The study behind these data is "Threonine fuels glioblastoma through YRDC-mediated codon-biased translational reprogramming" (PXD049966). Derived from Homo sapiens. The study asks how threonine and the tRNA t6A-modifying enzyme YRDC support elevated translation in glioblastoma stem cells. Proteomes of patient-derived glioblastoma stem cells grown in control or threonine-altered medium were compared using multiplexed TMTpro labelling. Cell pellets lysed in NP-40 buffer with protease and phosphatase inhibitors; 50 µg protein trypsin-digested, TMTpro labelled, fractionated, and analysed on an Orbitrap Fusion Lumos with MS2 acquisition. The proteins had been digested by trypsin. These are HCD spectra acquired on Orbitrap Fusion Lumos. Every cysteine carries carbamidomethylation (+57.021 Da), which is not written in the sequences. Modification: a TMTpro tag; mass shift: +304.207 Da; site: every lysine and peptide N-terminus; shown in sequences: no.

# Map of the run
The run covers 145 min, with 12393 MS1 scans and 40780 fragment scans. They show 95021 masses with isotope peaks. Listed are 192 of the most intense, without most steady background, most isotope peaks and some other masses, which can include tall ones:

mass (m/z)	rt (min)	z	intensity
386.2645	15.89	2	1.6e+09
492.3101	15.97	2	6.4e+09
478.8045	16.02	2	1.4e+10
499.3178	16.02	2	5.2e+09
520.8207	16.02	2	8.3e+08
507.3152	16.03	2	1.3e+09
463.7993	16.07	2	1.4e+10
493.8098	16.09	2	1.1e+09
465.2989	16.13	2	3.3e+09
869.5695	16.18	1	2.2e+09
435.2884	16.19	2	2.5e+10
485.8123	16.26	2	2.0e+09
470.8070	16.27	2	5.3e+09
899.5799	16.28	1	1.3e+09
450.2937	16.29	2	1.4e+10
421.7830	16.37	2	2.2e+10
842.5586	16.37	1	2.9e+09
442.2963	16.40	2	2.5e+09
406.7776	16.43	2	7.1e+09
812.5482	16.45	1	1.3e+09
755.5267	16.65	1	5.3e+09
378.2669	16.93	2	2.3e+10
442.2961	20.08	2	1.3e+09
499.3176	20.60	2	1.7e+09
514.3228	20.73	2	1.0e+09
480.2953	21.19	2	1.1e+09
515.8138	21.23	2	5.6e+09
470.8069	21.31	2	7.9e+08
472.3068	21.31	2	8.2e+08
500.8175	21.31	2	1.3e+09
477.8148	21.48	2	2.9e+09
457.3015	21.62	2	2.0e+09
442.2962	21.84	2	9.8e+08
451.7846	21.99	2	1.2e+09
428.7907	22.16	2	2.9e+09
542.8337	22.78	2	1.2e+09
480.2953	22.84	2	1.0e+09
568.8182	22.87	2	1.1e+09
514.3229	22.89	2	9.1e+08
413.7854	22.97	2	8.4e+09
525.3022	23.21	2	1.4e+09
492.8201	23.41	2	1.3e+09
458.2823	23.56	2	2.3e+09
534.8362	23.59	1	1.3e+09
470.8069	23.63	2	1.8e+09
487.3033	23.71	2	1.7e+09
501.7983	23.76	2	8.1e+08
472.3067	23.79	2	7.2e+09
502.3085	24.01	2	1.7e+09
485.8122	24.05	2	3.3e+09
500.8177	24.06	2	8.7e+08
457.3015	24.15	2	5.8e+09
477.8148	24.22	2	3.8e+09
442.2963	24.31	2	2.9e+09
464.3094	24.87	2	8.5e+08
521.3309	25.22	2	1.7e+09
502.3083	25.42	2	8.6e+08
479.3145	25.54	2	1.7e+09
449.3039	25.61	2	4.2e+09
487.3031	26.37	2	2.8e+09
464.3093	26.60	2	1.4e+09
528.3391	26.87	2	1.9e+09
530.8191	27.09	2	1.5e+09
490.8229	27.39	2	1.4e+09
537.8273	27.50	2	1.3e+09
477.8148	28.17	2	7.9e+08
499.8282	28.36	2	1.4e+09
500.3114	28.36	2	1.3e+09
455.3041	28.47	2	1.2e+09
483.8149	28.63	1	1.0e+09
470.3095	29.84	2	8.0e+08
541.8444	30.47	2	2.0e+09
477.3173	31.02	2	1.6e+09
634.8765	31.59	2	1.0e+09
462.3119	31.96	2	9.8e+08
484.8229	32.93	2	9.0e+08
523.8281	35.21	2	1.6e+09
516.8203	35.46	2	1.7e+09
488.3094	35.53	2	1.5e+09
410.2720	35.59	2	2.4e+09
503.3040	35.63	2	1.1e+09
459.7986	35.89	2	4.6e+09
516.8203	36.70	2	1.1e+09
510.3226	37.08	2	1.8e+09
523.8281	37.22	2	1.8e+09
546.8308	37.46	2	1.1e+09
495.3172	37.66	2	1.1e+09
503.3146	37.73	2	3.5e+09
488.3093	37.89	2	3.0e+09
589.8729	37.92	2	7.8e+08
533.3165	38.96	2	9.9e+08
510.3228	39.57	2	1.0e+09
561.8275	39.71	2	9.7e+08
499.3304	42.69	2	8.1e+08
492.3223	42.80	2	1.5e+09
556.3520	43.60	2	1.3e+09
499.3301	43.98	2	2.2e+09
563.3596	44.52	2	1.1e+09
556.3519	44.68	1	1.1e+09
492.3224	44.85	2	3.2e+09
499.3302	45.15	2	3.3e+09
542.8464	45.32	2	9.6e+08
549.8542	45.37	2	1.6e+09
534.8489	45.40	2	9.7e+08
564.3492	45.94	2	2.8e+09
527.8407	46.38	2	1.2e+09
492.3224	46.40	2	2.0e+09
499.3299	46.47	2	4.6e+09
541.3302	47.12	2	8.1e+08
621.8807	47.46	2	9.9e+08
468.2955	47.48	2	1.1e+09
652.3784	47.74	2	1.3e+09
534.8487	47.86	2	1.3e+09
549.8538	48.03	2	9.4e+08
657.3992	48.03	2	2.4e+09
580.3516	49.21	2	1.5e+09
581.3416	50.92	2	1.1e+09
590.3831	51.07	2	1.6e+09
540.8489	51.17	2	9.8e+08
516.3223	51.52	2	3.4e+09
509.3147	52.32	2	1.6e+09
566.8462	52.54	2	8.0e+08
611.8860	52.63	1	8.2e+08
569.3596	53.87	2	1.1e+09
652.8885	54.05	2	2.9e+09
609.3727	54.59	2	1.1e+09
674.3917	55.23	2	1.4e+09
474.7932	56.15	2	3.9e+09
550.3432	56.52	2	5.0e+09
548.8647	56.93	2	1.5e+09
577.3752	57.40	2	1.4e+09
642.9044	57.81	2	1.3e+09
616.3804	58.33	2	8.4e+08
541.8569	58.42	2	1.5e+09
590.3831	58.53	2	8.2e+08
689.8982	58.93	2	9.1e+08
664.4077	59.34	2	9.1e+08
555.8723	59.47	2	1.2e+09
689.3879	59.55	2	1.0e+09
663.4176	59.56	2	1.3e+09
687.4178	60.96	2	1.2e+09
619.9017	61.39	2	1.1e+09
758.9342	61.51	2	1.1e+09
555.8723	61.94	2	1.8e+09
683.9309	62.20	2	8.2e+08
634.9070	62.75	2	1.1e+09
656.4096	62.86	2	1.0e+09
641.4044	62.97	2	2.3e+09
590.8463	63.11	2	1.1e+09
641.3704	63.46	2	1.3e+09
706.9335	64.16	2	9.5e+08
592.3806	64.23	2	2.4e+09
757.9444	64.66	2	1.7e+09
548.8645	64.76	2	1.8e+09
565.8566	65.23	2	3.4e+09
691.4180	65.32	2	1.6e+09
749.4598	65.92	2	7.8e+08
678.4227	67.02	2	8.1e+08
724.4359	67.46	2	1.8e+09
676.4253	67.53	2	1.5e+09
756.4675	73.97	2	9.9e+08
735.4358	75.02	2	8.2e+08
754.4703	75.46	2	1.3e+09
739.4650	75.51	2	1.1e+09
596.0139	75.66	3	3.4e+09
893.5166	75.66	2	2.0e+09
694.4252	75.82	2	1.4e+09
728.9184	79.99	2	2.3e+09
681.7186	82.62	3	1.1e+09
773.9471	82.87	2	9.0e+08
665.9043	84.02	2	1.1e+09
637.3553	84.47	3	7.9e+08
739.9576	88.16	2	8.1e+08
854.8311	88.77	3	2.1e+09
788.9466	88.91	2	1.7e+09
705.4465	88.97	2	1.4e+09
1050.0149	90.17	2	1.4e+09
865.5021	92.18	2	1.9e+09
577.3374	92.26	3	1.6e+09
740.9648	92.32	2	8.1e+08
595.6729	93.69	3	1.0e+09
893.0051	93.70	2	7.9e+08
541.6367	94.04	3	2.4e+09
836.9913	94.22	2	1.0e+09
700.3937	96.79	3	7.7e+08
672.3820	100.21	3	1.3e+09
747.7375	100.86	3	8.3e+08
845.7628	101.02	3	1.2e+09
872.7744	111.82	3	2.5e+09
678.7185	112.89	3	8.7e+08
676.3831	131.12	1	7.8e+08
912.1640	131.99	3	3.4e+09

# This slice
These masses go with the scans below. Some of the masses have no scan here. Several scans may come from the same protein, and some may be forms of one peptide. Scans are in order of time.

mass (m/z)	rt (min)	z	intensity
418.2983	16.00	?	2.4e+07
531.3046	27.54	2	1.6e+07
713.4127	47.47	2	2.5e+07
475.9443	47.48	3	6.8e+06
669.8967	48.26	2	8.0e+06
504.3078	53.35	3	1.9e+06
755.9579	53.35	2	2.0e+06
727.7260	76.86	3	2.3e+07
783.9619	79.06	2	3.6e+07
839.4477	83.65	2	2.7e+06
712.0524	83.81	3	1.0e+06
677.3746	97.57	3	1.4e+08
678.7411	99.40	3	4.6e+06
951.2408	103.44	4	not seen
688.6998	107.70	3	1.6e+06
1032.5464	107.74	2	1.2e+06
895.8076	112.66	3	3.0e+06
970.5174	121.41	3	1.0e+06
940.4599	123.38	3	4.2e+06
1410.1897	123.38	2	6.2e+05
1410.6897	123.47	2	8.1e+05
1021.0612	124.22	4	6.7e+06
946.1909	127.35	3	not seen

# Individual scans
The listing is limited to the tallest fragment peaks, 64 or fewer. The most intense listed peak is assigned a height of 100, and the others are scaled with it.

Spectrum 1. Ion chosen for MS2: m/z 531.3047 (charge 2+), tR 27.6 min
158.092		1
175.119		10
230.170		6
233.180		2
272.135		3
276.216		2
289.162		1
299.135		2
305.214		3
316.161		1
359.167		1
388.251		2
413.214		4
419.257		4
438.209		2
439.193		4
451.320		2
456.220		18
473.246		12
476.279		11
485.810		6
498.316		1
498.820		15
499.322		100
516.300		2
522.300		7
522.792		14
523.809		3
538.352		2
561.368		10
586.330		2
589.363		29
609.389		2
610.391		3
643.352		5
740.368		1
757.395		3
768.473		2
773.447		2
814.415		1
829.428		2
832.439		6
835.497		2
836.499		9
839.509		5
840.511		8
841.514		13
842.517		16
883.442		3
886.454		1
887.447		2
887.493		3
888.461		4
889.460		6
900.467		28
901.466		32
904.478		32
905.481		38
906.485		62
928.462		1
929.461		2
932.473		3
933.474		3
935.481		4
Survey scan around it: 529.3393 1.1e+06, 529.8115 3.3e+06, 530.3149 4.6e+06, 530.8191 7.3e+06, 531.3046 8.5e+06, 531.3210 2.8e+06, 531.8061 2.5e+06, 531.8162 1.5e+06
Likeliest peptide: NGIPSNR
Certainty: very strong, 99%
Protein: Acyl-protein thioesterase 1 (LYPLA1, O75608)
Explained peaks: 175.119 -> y1, 289.162 -> y2, 473.246 -> y4, 586.330 -> y5, 643.352 -> y6, 419.257 -> b1, 476.279 -> b2, 589.363 -> b3, 773.447 -> b5, 887.493 -> b6, 158.092 -> y1-NH3, 272.135 -> y2-NH3, 359.167 -> y3-NH3, 456.220 -> y4-NH3, 561.368 -> a3, 522.300 -> precursor-H2O^2, 522.792 -> precursor-NH3^2, 299.135 -> internal PSN, 305.214 -> whole tag

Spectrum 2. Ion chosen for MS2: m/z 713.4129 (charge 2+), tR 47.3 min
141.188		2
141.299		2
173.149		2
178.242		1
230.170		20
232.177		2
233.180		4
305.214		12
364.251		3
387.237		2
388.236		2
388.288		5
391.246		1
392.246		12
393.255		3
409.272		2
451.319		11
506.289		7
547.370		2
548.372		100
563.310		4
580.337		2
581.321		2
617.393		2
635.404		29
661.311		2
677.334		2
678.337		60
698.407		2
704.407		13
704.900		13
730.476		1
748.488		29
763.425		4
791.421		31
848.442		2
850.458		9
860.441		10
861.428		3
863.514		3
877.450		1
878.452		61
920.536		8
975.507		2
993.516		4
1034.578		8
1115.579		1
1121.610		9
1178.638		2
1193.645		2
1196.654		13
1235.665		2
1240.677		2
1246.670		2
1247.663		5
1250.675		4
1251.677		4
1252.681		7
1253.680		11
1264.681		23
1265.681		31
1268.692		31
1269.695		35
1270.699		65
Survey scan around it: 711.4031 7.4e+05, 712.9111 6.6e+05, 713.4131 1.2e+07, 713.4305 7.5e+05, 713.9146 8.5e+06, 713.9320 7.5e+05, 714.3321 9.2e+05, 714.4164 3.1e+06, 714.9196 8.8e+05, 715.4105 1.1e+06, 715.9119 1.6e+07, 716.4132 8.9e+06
Likeliest peptide: SNGDLSPK
Certainty: very strong, 99%
Protein: MARCKS-related protein (MARCKSL1, P49006)
Explained peaks: 451.319 -> y1, 548.372 -> y2, 635.404 -> y3, 748.488 -> y4, 863.514 -> y5, 920.536 -> y6, 1034.578 -> y7, 392.246 -> b1, 506.289 -> b2, 563.310 -> b3, 678.337 -> b4, 791.421 -> b5, 878.452 -> b6, 975.507 -> b7, 617.393 -> y3-H2O, 730.476 -> y4-H2O, 661.311 -> b4-NH3, 860.441 -> b6-H2O, 861.428 -> b6-NH3, 364.251 -> a1, 763.425 -> a5, 850.458 -> a6, 704.407 -> precursor-H2O^2, 704.900 -> precursor-NH3^2, 305.214 -> whole tag

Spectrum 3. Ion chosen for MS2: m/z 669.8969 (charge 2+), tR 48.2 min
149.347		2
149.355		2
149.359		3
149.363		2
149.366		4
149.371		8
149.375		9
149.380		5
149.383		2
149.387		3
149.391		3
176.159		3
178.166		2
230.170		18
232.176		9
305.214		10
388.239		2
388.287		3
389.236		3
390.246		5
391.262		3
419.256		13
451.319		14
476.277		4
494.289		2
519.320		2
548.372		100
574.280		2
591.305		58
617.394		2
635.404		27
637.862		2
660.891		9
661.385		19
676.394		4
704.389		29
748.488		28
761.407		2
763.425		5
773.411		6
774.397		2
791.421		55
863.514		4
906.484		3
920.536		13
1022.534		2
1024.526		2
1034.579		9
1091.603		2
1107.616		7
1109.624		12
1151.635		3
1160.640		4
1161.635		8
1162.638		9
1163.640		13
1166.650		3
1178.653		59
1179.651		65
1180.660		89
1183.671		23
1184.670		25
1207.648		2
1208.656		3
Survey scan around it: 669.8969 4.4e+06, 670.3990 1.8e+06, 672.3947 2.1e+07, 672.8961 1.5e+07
Relative to scan 2, this peptide measures about 87.03 Da lighter. The peaks in common include that scan's y1, y2, y3, y4, y5 and y6. Moved by the same mass: scan 2's b2 to 419.256 (b1 here), b3 to 476.277 (b2 here), b4 to 591.305 (b3 here), b5 to 704.389 (b4 here), b6 to 791.421 (b5 here).
Likeliest peptide: NGDLSPK
Certainty: very strong, 99%
Protein: MARCKS-related protein (MARCKSL1, P49006)
Explained peaks: 451.319 -> y1, 548.372 -> y2, 635.404 -> y3, 748.488 -> y4, 863.514 -> y5, 920.536 -> y6, 419.256 -> b1, 476.277 -> b2, 591.305 -> b3, 704.389 -> b4, 791.421 -> b5, 617.394 -> y3-H2O, 574.280 -> b3-NH3, 773.411 -> b5-H2O, 774.397 -> b5-NH3, 391.262 -> a1, 676.394 -> a4, 763.425 -> a5, 660.891 -> precursor-H2O^2, 661.385 -> precursor-NH3^2, 305.214 -> whole tag

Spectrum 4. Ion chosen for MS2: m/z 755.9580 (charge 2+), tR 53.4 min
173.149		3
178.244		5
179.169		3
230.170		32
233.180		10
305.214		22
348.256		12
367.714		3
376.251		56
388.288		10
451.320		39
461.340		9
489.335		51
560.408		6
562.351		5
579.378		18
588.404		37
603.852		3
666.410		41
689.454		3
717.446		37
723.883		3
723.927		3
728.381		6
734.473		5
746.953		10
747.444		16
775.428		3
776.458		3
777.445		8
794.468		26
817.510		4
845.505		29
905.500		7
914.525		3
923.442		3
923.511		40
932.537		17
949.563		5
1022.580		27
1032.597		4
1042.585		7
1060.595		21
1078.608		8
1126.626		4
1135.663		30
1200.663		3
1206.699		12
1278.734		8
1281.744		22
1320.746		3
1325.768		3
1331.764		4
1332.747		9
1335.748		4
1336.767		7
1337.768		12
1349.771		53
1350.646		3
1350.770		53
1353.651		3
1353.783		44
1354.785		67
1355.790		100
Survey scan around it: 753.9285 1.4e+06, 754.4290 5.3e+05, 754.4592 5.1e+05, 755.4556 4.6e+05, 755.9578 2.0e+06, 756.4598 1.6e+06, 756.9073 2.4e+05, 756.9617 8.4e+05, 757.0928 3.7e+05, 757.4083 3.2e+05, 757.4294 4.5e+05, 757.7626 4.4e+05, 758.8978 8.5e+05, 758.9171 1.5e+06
Likeliest peptide: ALVEQSQK
Certainty: very strong, 99%
Protein: RAB6-interacting golgin (GORAB, Q5T7V8)
Explained peaks: 451.320 -> y1, 579.378 -> y2, 666.410 -> y3, 794.468 -> y4, 923.511 -> y5, 1022.580 -> y6, 1135.663 -> y7, 376.251 -> b1, 489.335 -> b2, 588.404 -> b3, 717.446 -> b4, 845.505 -> b5, 932.537 -> b6, 1060.595 -> b7, 562.351 -> y2-NH3, 776.458 -> y4-H2O, 777.445 -> y4-NH3, 905.500 -> y5-H2O, 914.525 -> b6-H2O, 1042.585 -> b7-H2O, 348.256 -> a1, 461.340 -> a2, 560.408 -> a3, 689.454 -> a4, 817.510 -> a5, 1032.597 -> a7, 746.953 -> precursor-H2O^2, 747.444 -> precursor-NH3^2, 305.214 -> whole tag

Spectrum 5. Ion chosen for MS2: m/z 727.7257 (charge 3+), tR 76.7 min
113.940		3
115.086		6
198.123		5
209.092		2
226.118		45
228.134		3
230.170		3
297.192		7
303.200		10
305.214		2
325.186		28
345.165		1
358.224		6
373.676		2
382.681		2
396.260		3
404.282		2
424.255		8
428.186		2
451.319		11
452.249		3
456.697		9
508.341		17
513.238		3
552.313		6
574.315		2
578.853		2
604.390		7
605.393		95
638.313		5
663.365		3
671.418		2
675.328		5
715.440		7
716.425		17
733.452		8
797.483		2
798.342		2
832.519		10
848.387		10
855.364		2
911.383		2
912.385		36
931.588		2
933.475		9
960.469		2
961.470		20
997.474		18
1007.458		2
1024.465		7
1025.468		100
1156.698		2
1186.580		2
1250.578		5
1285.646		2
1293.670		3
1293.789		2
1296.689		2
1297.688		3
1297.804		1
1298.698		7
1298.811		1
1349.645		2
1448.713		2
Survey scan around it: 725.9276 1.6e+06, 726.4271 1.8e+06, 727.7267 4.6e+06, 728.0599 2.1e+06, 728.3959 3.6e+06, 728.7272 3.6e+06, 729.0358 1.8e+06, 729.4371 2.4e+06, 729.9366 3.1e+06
Likeliest peptide: M(+15.99)ADCGGLPQVVQPGK
Certainty: very strong, 99%
Protein: Protein NDRG3 (NDRG3, Q9UGV2)
Explained peaks: 451.319 -> y1, 508.341 -> y2, 605.393 -> y3, 303.200 -> y3^2, 733.452 -> y4, 832.519 -> y5, 931.588 -> y6, 1156.698 -> y8, 578.853 -> y8^2, 452.249 -> b1, 638.313 -> b3, 798.342 -> b4, 855.364 -> b5, 912.385 -> b6, 1025.468 -> b7, 1250.578 -> b9, 1349.645 -> b10, 1448.713 -> b11, 715.440 -> y4-H2O, 716.425 -> y4-NH3, 574.315 -> b3-CH4SO, 848.387 -> b6-CH4SO, 961.470 -> b7-CH4SO, 1007.458 -> b7-H2O, 1186.580 -> b9-CH4SO, 1285.646 -> b10-CH4SO, 424.255 -> a1, 997.474 -> a7, 198.123 -> internal PQ-CO, 226.118 -> internal PQ, 228.134 -> internal QV, 325.186 -> internal PQV, 552.313 -> internal PQVVQ, 305.214 -> whole tag

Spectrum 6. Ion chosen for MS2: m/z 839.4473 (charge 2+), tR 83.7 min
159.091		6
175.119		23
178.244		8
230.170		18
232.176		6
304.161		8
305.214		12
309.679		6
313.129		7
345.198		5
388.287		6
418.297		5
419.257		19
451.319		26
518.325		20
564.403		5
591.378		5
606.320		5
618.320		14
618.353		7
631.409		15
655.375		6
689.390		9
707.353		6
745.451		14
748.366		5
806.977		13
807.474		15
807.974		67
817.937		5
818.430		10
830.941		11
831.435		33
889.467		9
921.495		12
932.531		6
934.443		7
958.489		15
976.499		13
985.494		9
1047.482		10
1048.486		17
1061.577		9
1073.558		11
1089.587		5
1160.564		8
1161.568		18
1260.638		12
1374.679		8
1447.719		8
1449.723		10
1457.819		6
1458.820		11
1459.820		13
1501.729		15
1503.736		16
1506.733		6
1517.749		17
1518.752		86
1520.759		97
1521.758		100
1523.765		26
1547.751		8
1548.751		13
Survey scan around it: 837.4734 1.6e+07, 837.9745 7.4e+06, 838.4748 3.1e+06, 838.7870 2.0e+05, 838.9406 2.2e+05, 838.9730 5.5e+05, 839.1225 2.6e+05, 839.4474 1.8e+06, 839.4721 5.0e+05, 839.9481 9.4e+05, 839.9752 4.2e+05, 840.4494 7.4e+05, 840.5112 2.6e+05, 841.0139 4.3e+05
Likeliest peptide: NVINWENVTER
Certainty: strong, 90%
Protein: Superoxide dismutase [Mn], mitochondrial (SOD2, P04179)
Explained peaks: 175.119 -> y1, 304.161 -> y2, 618.320 -> y5, 1047.482 -> y8, 1160.564 -> y9, 419.257 -> b1, 518.325 -> b2, 631.409 -> b3, 745.451 -> b4, 830.941 -> precursor-NH3^2, 159.091 -> imm(W), 305.214 -> whole tag

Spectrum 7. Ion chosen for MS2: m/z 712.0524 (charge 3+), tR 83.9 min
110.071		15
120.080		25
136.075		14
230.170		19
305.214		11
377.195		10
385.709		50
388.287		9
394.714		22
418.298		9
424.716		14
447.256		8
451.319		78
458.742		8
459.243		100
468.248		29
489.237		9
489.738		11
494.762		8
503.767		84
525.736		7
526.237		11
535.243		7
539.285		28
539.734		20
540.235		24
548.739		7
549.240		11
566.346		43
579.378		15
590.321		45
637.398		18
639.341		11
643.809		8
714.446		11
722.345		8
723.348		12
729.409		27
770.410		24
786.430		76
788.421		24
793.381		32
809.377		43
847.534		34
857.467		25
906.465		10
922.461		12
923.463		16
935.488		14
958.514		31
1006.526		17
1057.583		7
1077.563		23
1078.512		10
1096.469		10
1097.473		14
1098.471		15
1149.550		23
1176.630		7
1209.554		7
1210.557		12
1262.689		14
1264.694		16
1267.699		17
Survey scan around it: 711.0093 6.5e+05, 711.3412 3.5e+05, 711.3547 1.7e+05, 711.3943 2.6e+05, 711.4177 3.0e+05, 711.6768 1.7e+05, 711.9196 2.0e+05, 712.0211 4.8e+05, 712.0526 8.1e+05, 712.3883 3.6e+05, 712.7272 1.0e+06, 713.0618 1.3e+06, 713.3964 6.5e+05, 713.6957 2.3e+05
Likeliest peptide: NGNPTFAAVTAGYDK
Certainty: very strong, 99%
Protein: Transmembrane protein 131 (TMEM131, Q92545)
Explained peaks: 451.319 -> y1, 566.346 -> y2, 729.409 -> y3, 786.430 -> y4, 857.467 -> y5, 958.514 -> y6, 1057.583 -> y7, 590.321 -> b3, 788.421 -> b5, 935.488 -> b6, 1006.526 -> b7, 1077.563 -> b8, 1176.630 -> b9, 770.410 -> b5-H2O, 120.080 -> imm(F), 136.075 -> imm(Y), 305.214 -> whole tag

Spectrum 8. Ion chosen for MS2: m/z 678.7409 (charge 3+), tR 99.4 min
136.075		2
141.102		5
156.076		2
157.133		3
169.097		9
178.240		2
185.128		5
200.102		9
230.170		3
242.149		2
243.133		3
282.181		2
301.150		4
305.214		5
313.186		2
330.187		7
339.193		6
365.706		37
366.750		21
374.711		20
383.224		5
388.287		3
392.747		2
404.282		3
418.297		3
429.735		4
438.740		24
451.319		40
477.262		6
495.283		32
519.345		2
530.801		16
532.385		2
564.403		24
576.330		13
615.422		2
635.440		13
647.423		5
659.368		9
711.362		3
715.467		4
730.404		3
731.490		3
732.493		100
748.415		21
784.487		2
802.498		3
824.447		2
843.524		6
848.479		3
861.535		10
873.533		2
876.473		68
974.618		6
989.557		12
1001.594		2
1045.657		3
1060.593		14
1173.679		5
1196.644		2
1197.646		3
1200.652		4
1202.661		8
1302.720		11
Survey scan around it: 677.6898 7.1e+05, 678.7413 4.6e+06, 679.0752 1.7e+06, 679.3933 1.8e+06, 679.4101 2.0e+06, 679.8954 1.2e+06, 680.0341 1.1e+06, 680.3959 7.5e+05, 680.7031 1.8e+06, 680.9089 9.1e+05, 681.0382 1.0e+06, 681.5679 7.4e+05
Likeliest peptide: GDVTAQIALQ(+0.98)PALK
Certainty: very strong, 99%
Protein: Superoxide dismutase [Mn], mitochondrial (SOD2, P04179)
Explained peaks: 451.319 -> y1, 564.403 -> y2, 635.440 -> y3, 732.493 -> y4, 366.750 -> y4^2, 861.535 -> y5, 974.618 -> y6, 1045.657 -> y7, 477.262 -> b2, 576.330 -> b3, 748.415 -> b5, 876.473 -> b6, 989.557 -> b7, 1060.593 -> b8, 1173.679 -> b9, 1302.720 -> b10, 715.467 -> y4-NH3, 659.368 -> b4-H2O, 730.404 -> b5-H2O, 848.479 -> a6, 141.102 -> internal PA-CO, 157.133 -> internal IA-CO, 169.097 -> internal PA, 185.128 -> internal IA, 200.102 -> internal AQ, 242.149 -> internal QI, 243.133 -> internal LQ(+0.98), 282.181 -> internal PAL, 301.150 -> internal TAQ, 313.186 -> internal AQI, 305.214 -> whole tag

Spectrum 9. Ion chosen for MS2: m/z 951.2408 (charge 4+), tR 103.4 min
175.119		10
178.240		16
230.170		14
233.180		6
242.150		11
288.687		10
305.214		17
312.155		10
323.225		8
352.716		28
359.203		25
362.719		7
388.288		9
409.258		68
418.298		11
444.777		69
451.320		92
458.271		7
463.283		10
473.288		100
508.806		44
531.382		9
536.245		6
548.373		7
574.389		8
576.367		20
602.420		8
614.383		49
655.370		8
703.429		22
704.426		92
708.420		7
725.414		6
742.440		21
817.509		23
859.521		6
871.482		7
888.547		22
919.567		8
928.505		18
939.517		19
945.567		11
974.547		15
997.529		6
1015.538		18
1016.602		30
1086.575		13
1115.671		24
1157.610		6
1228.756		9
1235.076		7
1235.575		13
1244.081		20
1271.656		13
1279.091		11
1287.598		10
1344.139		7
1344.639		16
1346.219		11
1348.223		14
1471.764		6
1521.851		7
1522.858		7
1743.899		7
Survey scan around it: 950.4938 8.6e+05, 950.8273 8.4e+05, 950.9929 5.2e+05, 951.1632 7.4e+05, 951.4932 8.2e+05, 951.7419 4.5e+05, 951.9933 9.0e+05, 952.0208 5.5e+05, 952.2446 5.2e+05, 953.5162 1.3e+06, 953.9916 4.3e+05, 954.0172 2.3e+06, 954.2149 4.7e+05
Likeliest peptide: GTLQLAGAVISPSDEDSHTFTVNAASGEQYK
Certainty: very strong, 99%
Protein: Oxysterol-binding protein-related protein 11 (OSBPL11, Q9BXB4)
Explained peaks: 451.320 -> y1, 614.383 -> y2, 742.440 -> y3, 871.482 -> y4, 928.505 -> y5, 1015.538 -> y6, 1086.575 -> y7, 1157.610 -> y8, 1271.656 -> y9, 1471.764 -> y11, 1244.081 -> y20^2, 1287.598 -> y21^2, 1344.139 -> y22^2, 463.283 -> b2, 576.367 -> b3, 704.426 -> b4, 817.509 -> b5, 888.547 -> b6, 945.567 -> b7, 1016.602 -> b8, 1115.671 -> b9, 1228.756 -> b10, 725.414 -> y3-NH3, 997.529 -> y6-H2O, 1235.076 -> y20-H2O^2, 1235.575 -> y20-NH3^2, 1279.091 -> y21-NH3^2, 548.373 -> a3, 242.150 -> internal LQ, 305.214 -> whole tag, 1344.639 -> y22^2 13C
Probably mixed in: GLVEPVDVVDNADGTQTVNYVPSR/3 at m/z 950.16, with 175.119 -> y1, 359.203 -> y3, 458.271 -> y4, 574.389 -> b3, 703.429 -> b4

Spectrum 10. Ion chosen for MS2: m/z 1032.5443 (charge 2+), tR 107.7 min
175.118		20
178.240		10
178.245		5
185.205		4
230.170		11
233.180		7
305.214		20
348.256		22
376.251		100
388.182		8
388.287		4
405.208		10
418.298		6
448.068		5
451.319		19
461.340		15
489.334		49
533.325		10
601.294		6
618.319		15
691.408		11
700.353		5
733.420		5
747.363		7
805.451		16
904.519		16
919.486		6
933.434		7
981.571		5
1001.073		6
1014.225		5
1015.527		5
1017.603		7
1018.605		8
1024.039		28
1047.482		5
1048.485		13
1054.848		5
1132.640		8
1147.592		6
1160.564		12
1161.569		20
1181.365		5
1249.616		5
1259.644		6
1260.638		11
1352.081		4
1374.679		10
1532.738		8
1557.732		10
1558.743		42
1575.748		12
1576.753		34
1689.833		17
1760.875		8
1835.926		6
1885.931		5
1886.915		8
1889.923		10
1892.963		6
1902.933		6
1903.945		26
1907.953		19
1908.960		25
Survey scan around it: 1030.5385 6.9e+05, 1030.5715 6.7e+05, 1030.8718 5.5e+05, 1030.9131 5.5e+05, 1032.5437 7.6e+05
Relative to scan 6, the neutral mass is about 386.19 Da heavier. The peaks in common include that scan's y1, y5, y8 and y9. Moved by the same mass: that scan's b1 to 805.451 (b4 here), b2 to 904.519 (b5 here), b3 to 1017.603 (b6 here).
Likeliest peptide: AIW(+15.99)NVINWENVTER
Certainty: strong, 90%
Protein: Superoxide dismutase [Mn], mitochondrial (SOD2, P04179)
Explained peaks: 175.118 -> y1, 405.208 -> y3, 618.319 -> y5, 747.363 -> y6, 933.434 -> y7, 1047.482 -> y8, 1160.564 -> y9, 1259.644 -> y10, 1575.748 -> y12, 376.251 -> b1, 489.334 -> b2, 691.408 -> b3, 805.451 -> b4, 904.519 -> b5, 1017.603 -> b6, 388.182 -> y3-NH3, 601.294 -> y5-NH3, 1557.732 -> y12-H2O, 348.256 -> a1, 461.340 -> a2, 305.214 -> whole tag, 1018.605 -> b6 13C

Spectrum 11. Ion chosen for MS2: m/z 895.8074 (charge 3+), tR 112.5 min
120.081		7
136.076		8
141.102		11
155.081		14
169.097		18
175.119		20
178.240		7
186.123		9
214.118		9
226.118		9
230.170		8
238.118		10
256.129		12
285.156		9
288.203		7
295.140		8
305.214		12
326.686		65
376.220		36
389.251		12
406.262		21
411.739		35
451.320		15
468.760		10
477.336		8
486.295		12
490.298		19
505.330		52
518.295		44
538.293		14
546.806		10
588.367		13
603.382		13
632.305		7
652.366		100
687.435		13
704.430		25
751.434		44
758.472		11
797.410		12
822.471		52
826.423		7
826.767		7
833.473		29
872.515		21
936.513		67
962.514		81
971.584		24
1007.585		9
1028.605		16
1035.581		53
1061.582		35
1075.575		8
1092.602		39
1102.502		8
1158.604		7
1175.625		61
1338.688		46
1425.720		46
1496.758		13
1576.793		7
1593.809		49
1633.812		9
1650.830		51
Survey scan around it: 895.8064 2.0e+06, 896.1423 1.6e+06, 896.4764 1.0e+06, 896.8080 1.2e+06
Likeliest peptide: TVM(+15.99)VANVGPASYNVEETLTTLR
Certainty: very strong, 99%
Protein: Kinesin-like protein KIF3B (KIF3B, O15066)
Explained peaks: 175.119 -> y1, 288.203 -> y2, 389.251 -> y3, 490.298 -> y4, 603.382 -> y5, 704.430 -> y6, 833.473 -> y7, 962.514 -> y8, 1061.582 -> y9, 1175.625 -> y10, 1338.688 -> y11, 1425.720 -> y12, 1496.758 -> y13, 1593.809 -> y14, 797.410 -> y14^2, 1650.830 -> y15, 406.262 -> b1, 505.330 -> b2, 652.366 -> b3, 751.434 -> b4, 822.471 -> b5, 936.513 -> b6, 1035.581 -> b7, 1092.602 -> b8, 186.123 -> y3-H2O^2, 1158.604 -> y10-NH3, 1576.793 -> y14-NH3, 1633.812 -> y15-NH3, 588.367 -> b3-CH4SO, 687.435 -> b4-CH4SO, 758.472 -> b5-CH4SO, 872.515 -> b6-CH4SO, 971.584 -> b7-CH4SO, 1028.605 -> b8-CH4SO, 1075.575 -> b8-NH3, 477.336 -> a2, 1007.585 -> a7, 141.102 -> internal PA-CO, 155.081 -> internal GP, 169.097 -> internal PA, 214.118 -> internal NV, 226.118 -> internal GPA, 238.118 -> internal PAS-H2O, 256.129 -> internal PAS, 285.156 -> internal VAN, 632.305 -> internal PASYNV, 136.076 -> imm(Y), 305.214 -> whole tag

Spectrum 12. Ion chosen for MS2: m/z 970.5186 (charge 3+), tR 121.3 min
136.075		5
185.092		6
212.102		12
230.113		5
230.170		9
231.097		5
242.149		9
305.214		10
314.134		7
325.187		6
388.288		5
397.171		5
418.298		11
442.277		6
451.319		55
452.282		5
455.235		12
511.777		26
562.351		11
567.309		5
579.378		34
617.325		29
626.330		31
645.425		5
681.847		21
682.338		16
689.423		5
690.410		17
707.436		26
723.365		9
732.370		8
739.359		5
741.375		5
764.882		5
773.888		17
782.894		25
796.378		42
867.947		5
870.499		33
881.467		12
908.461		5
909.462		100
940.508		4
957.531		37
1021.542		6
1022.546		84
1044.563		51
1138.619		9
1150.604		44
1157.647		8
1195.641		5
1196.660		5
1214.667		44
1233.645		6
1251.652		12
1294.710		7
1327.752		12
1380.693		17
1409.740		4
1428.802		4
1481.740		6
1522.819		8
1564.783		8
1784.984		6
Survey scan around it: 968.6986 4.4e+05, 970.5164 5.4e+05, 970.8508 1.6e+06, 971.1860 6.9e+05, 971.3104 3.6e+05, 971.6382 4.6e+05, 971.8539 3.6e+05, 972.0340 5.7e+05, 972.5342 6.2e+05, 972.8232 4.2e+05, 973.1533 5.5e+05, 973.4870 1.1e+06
Likeliest peptide: FDDGGLLQTETTLGLSSYQQK
Certainty: very strong, 99%
Protein: Transmembrane protein 131 (TMEM131, Q92545)
Explained peaks: 451.319 -> y1, 579.378 -> y2, 707.436 -> y3, 870.499 -> y4, 957.531 -> y5, 1044.563 -> y6, 1157.647 -> y7, 1214.667 -> y8, 1327.752 -> y9, 1428.802 -> y10, 452.282 -> b1, 567.309 -> b2, 682.338 -> b3, 739.359 -> b4, 796.378 -> b5, 909.462 -> b6, 1022.546 -> b7, 1150.604 -> b8, 1251.652 -> b9, 1380.693 -> b10, 1481.740 -> b11, 562.351 -> y2-NH3, 689.423 -> y3-H2O, 690.410 -> y3-NH3, 940.508 -> y5-NH3, 1196.660 -> y8-H2O, 1233.645 -> b9-H2O, 1564.783 -> b12-H2O, 881.467 -> a6, 212.102 -> internal QT-H2O, 230.113 -> internal QT, 231.097 -> internal TE, 242.149 -> internal LQ, 136.075 -> imm(Y), 305.214 -> whole tag

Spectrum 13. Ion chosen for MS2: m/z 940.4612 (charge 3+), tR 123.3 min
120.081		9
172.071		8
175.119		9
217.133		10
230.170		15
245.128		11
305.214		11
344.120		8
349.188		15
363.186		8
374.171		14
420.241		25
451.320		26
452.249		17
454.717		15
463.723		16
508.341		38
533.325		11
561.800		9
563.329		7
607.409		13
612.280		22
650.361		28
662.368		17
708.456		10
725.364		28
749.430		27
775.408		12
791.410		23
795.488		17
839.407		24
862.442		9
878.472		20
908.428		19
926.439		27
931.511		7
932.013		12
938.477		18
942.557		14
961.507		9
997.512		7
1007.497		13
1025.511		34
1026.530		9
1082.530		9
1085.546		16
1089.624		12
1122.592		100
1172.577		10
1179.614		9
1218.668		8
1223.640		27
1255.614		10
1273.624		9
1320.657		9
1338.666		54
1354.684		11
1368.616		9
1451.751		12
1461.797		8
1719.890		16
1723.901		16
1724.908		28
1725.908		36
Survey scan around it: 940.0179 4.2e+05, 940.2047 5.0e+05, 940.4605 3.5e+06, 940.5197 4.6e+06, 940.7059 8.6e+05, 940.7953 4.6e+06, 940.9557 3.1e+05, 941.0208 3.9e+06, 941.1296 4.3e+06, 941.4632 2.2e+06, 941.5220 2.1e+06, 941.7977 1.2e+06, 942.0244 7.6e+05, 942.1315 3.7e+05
Likeliest peptide: M(+15.99)CINSVGNGDIDTPFEVSQFLR
Certainty: very strong, 99%
Protein: Translin-associated protein X (TSNAX, Q99598)
Explained peaks: 175.119 -> y1, 563.329 -> y4, 650.361 -> y5, 749.430 -> y6, 878.472 -> y7, 1122.592 -> y9, 561.800 -> y9^2, 1223.640 -> y10, 1338.666 -> y11, 1451.751 -> y12, 452.249 -> b1, 612.280 -> b2, 725.364 -> b3, 839.407 -> b4, 926.439 -> b5, 1025.511 -> b6, 1082.530 -> b7, 1368.616 -> b10, 1320.657 -> y11-H2O, 775.408 -> b4-CH4SO, 862.442 -> b5-CH4SO, 908.428 -> b5-H2O, 961.507 -> b6-CH4SO, 1007.497 -> b6-H2O, 997.512 -> a6, 172.071 -> internal GN, 217.133 -> internal PF-CO, 245.128 -> internal PF, 344.120 -> internal GNGD, 374.171 -> internal PFE, 120.081 -> imm(F), 305.214 -> whole tag

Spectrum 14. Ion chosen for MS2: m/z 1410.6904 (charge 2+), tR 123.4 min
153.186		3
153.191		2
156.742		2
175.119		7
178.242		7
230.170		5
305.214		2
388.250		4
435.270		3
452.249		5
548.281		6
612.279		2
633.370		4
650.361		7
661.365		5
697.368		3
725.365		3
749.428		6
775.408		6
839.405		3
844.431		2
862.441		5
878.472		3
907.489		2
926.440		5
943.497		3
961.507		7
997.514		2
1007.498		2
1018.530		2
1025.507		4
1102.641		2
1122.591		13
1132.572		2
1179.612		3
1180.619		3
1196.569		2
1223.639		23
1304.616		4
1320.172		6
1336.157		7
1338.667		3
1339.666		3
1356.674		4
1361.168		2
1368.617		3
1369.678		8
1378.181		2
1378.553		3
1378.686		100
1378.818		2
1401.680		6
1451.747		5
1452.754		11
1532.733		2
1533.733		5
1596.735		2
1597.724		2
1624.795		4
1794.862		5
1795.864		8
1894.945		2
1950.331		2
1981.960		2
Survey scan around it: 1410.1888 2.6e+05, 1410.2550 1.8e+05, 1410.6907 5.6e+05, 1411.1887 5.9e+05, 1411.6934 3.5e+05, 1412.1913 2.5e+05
Likeliest peptide: M(+15.99)CINSVGNGDIDTPFEVSQFLR isolated at M+1
Certainty: very strong, 99%
Protein: Translin-associated protein X (TSNAX, Q99598)
Explained peaks: 175.119 -> y1, 435.270 -> y3, 650.361 -> y5, 749.428 -> y6, 878.472 -> y7, 1122.591 -> y9, 1223.639 -> y10, 1338.667 -> y11, 1451.747 -> y12, 452.249 -> b1, 612.279 -> b2, 725.365 -> b3, 839.405 -> b4, 926.440 -> b5, 1025.507 -> b6, 1196.569 -> b8, 1368.617 -> b10, 1596.735 -> b12, 548.281 -> b2-CH4SO, 661.365 -> b3-CH4SO, 775.408 -> b4-CH4SO, 862.441 -> b5-CH4SO, 961.507 -> b6-CH4SO, 1007.498 -> b6-H2O, 1018.530 -> b7-CH4SO, 1132.572 -> b8-CH4SO, 1304.616 -> b10-CH4SO, 1532.733 -> b12-CH4SO, 697.368 -> a3, 997.514 -> a6, 1378.181 -> precursor-CH4SO^2, 1401.680 -> precursor-NH3^2, 305.214 -> whole tag, 1339.666 -> y11 13C, 1378.686 -> precursor-CH4SO^2 13C, 1452.754 -> y12 13C, 1533.733 -> b12-CH4SO 13C, 1597.724 -> b12 13C

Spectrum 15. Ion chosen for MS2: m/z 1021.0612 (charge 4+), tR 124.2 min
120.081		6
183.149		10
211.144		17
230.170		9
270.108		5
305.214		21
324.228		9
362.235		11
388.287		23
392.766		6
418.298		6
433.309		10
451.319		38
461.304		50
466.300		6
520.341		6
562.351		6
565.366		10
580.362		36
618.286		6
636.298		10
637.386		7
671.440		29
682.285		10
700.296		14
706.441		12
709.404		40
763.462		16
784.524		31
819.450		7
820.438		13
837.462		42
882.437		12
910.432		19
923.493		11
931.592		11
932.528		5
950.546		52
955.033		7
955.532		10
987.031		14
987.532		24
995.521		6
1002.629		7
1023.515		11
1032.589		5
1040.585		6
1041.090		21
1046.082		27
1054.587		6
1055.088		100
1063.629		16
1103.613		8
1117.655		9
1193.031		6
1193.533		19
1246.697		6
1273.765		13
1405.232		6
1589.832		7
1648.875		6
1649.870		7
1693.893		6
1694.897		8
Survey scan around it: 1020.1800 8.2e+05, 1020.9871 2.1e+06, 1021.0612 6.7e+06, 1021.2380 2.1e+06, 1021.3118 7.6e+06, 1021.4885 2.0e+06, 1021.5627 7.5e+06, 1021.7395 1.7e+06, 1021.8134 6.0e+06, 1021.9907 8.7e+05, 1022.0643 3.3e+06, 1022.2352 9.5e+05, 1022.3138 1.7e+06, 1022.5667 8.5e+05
Likeliest peptide: GVPIIFADELDDSKPPPSSSM(+15.99)PLILQEEK
Certainty: very strong, 99%
Protein: Dystroglycan 1 (DAG1, Q14118)
Explained peaks: 451.319 -> y1, 580.362 -> y2, 709.404 -> y3, 837.462 -> y4, 950.546 -> y5, 1063.629 -> y6, 1273.765 -> y8, 637.386 -> y8^2, 987.031 -> y15^2, 362.235 -> b1, 461.304 -> b2, 671.440 -> b4, 784.524 -> b5, 931.592 -> b6, 1002.629 -> b7, 1117.655 -> b8, 1246.697 -> b9, 1589.832 -> b12, 1055.088 -> b14^2, 1103.613 -> b15^2, 562.351 -> y2-H2O, 819.450 -> y4-H2O, 820.438 -> y4-NH3, 932.528 -> y5-H2O, 955.033 -> y15-CH4SO^2, 1046.082 -> b14-H2O^2, 433.309 -> a2, 183.149 -> internal PI-CO, 211.144 -> internal PI, 324.228 -> internal PII, 520.341 -> internal SK, 565.366 -> internal PLILQ, 120.081 -> imm(F), 305.214 -> whole tag, 955.532 -> y15-CH4SO^2 13C, 987.532 -> y15^2 13C

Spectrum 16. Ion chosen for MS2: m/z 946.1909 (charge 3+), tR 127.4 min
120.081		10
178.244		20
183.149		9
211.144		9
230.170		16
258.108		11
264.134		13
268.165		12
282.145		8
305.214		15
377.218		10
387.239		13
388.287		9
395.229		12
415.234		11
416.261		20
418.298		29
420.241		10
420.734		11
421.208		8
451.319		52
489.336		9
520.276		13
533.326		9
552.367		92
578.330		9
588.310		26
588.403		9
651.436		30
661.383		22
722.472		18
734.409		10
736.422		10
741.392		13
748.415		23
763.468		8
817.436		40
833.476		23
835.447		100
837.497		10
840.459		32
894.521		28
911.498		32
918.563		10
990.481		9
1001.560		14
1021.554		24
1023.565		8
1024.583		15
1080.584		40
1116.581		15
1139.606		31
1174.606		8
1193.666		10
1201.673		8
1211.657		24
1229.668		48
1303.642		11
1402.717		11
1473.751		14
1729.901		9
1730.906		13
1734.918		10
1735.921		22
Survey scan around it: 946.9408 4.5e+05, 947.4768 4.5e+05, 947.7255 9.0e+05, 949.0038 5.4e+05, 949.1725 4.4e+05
Likeliest peptide: DLQSSPPSLPLGFLGEGDAVTK
Certainty: very strong, 99%
Protein: Transcription factor SOX-13 (SOX13, Q9UN79)
Explained peaks: 451.319 -> y1, 552.367 -> y2, 651.436 -> y3, 722.472 -> y4, 837.497 -> y5, 894.521 -> y6, 1023.565 -> y7, 1080.584 -> y8, 1193.666 -> y9, 1001.560 -> y17^2, 420.241 -> b1, 533.326 -> b2, 661.383 -> b3, 748.415 -> b4, 835.447 -> b5, 1116.581 -> b8, 1229.668 -> b9, 817.436 -> b5-H2O, 1211.657 -> b9-H2O, 1201.673 -> a9, 183.149 -> internal LP-CO, 211.144 -> internal LP, 264.134 -> internal SPP-H2O, 268.165 -> internal PLG, 282.145 -> internal SPP, 395.229 -> internal PPSL, 415.234 -> internal PLGF, 120.081 -> imm(F), 305.214 -> whole tag

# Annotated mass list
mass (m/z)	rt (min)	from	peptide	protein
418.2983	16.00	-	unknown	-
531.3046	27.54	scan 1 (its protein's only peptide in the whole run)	NGIPSNR	LYPLA1 (rests on one peptide)
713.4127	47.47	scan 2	SNGDLSPK	MARCKSL1
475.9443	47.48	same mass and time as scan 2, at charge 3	SNGDLSPK	MARCKSL1
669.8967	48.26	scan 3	NGDLSPK	MARCKSL1
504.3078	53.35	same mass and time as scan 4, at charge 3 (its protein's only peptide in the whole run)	ALVEQSQK	GORAB (rests on one peptide)
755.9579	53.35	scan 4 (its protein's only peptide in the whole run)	ALVEQSQK	GORAB (rests on one peptide)
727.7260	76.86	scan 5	M(+15.99)ADCGGLPQVVQPGK	NDRG3
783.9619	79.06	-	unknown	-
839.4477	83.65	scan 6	NVINWENVTER	SOD2
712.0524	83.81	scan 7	NGNPTFAAVTAGYDK	TMEM131
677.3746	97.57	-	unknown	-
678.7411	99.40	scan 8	GDVTAQIALQ(+0.98)PALK	SOD2
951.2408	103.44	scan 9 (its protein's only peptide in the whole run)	GTLQLAGAVISPSDEDSHTFTVNAASGEQYK	OSBPL11 (rests on one peptide)
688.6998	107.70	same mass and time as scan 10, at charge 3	AIW(+15.99)NVINWENVTER	SOD2
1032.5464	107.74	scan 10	AIW(+15.99)NVINWENVTER	SOD2
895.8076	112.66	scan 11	TVM(+15.99)VANVGPASYNVEETLTTLR	KIF3B
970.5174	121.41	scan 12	FDDGGLLQTETTLGLSSYQQK	TMEM131
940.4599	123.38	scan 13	M(+15.99)CINSVGNGDIDTPFEVSQFLR	TSNAX
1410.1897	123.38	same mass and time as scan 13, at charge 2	M(+15.99)CINSVGNGDIDTPFEVSQFLR	TSNAX
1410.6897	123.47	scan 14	M(+15.99)CINSVGNGDIDTPFEVSQFLR isolated at M+1	TSNAX
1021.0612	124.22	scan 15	GVPIIFADELDDSKPPPSSSM(+15.99)PLILQEEK	DAG1
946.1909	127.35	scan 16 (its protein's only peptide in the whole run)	DLQSSPPSLPLGFLGEGDAVTK	SOX13 (rests on one peptide)

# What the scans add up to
- Scans 2 and 3: 2 peptides of MARCKS-related protein (MARCKSL1, P49006). These scans cover residues 36-43 of its 195 residues.
- Scans 6, 8 and 10: 3 peptides of Superoxide dismutase [Mn], mitochondrial (SOD2, P04179). These scans cover residues 76-89 and 203-216 of its 222 residues.
- Scans 7 and 12: 2 peptides of Transmembrane protein 131 (TMEM131, Q92545). These scans cover residues 76-96 and 1654-1668 of its 1883 residues.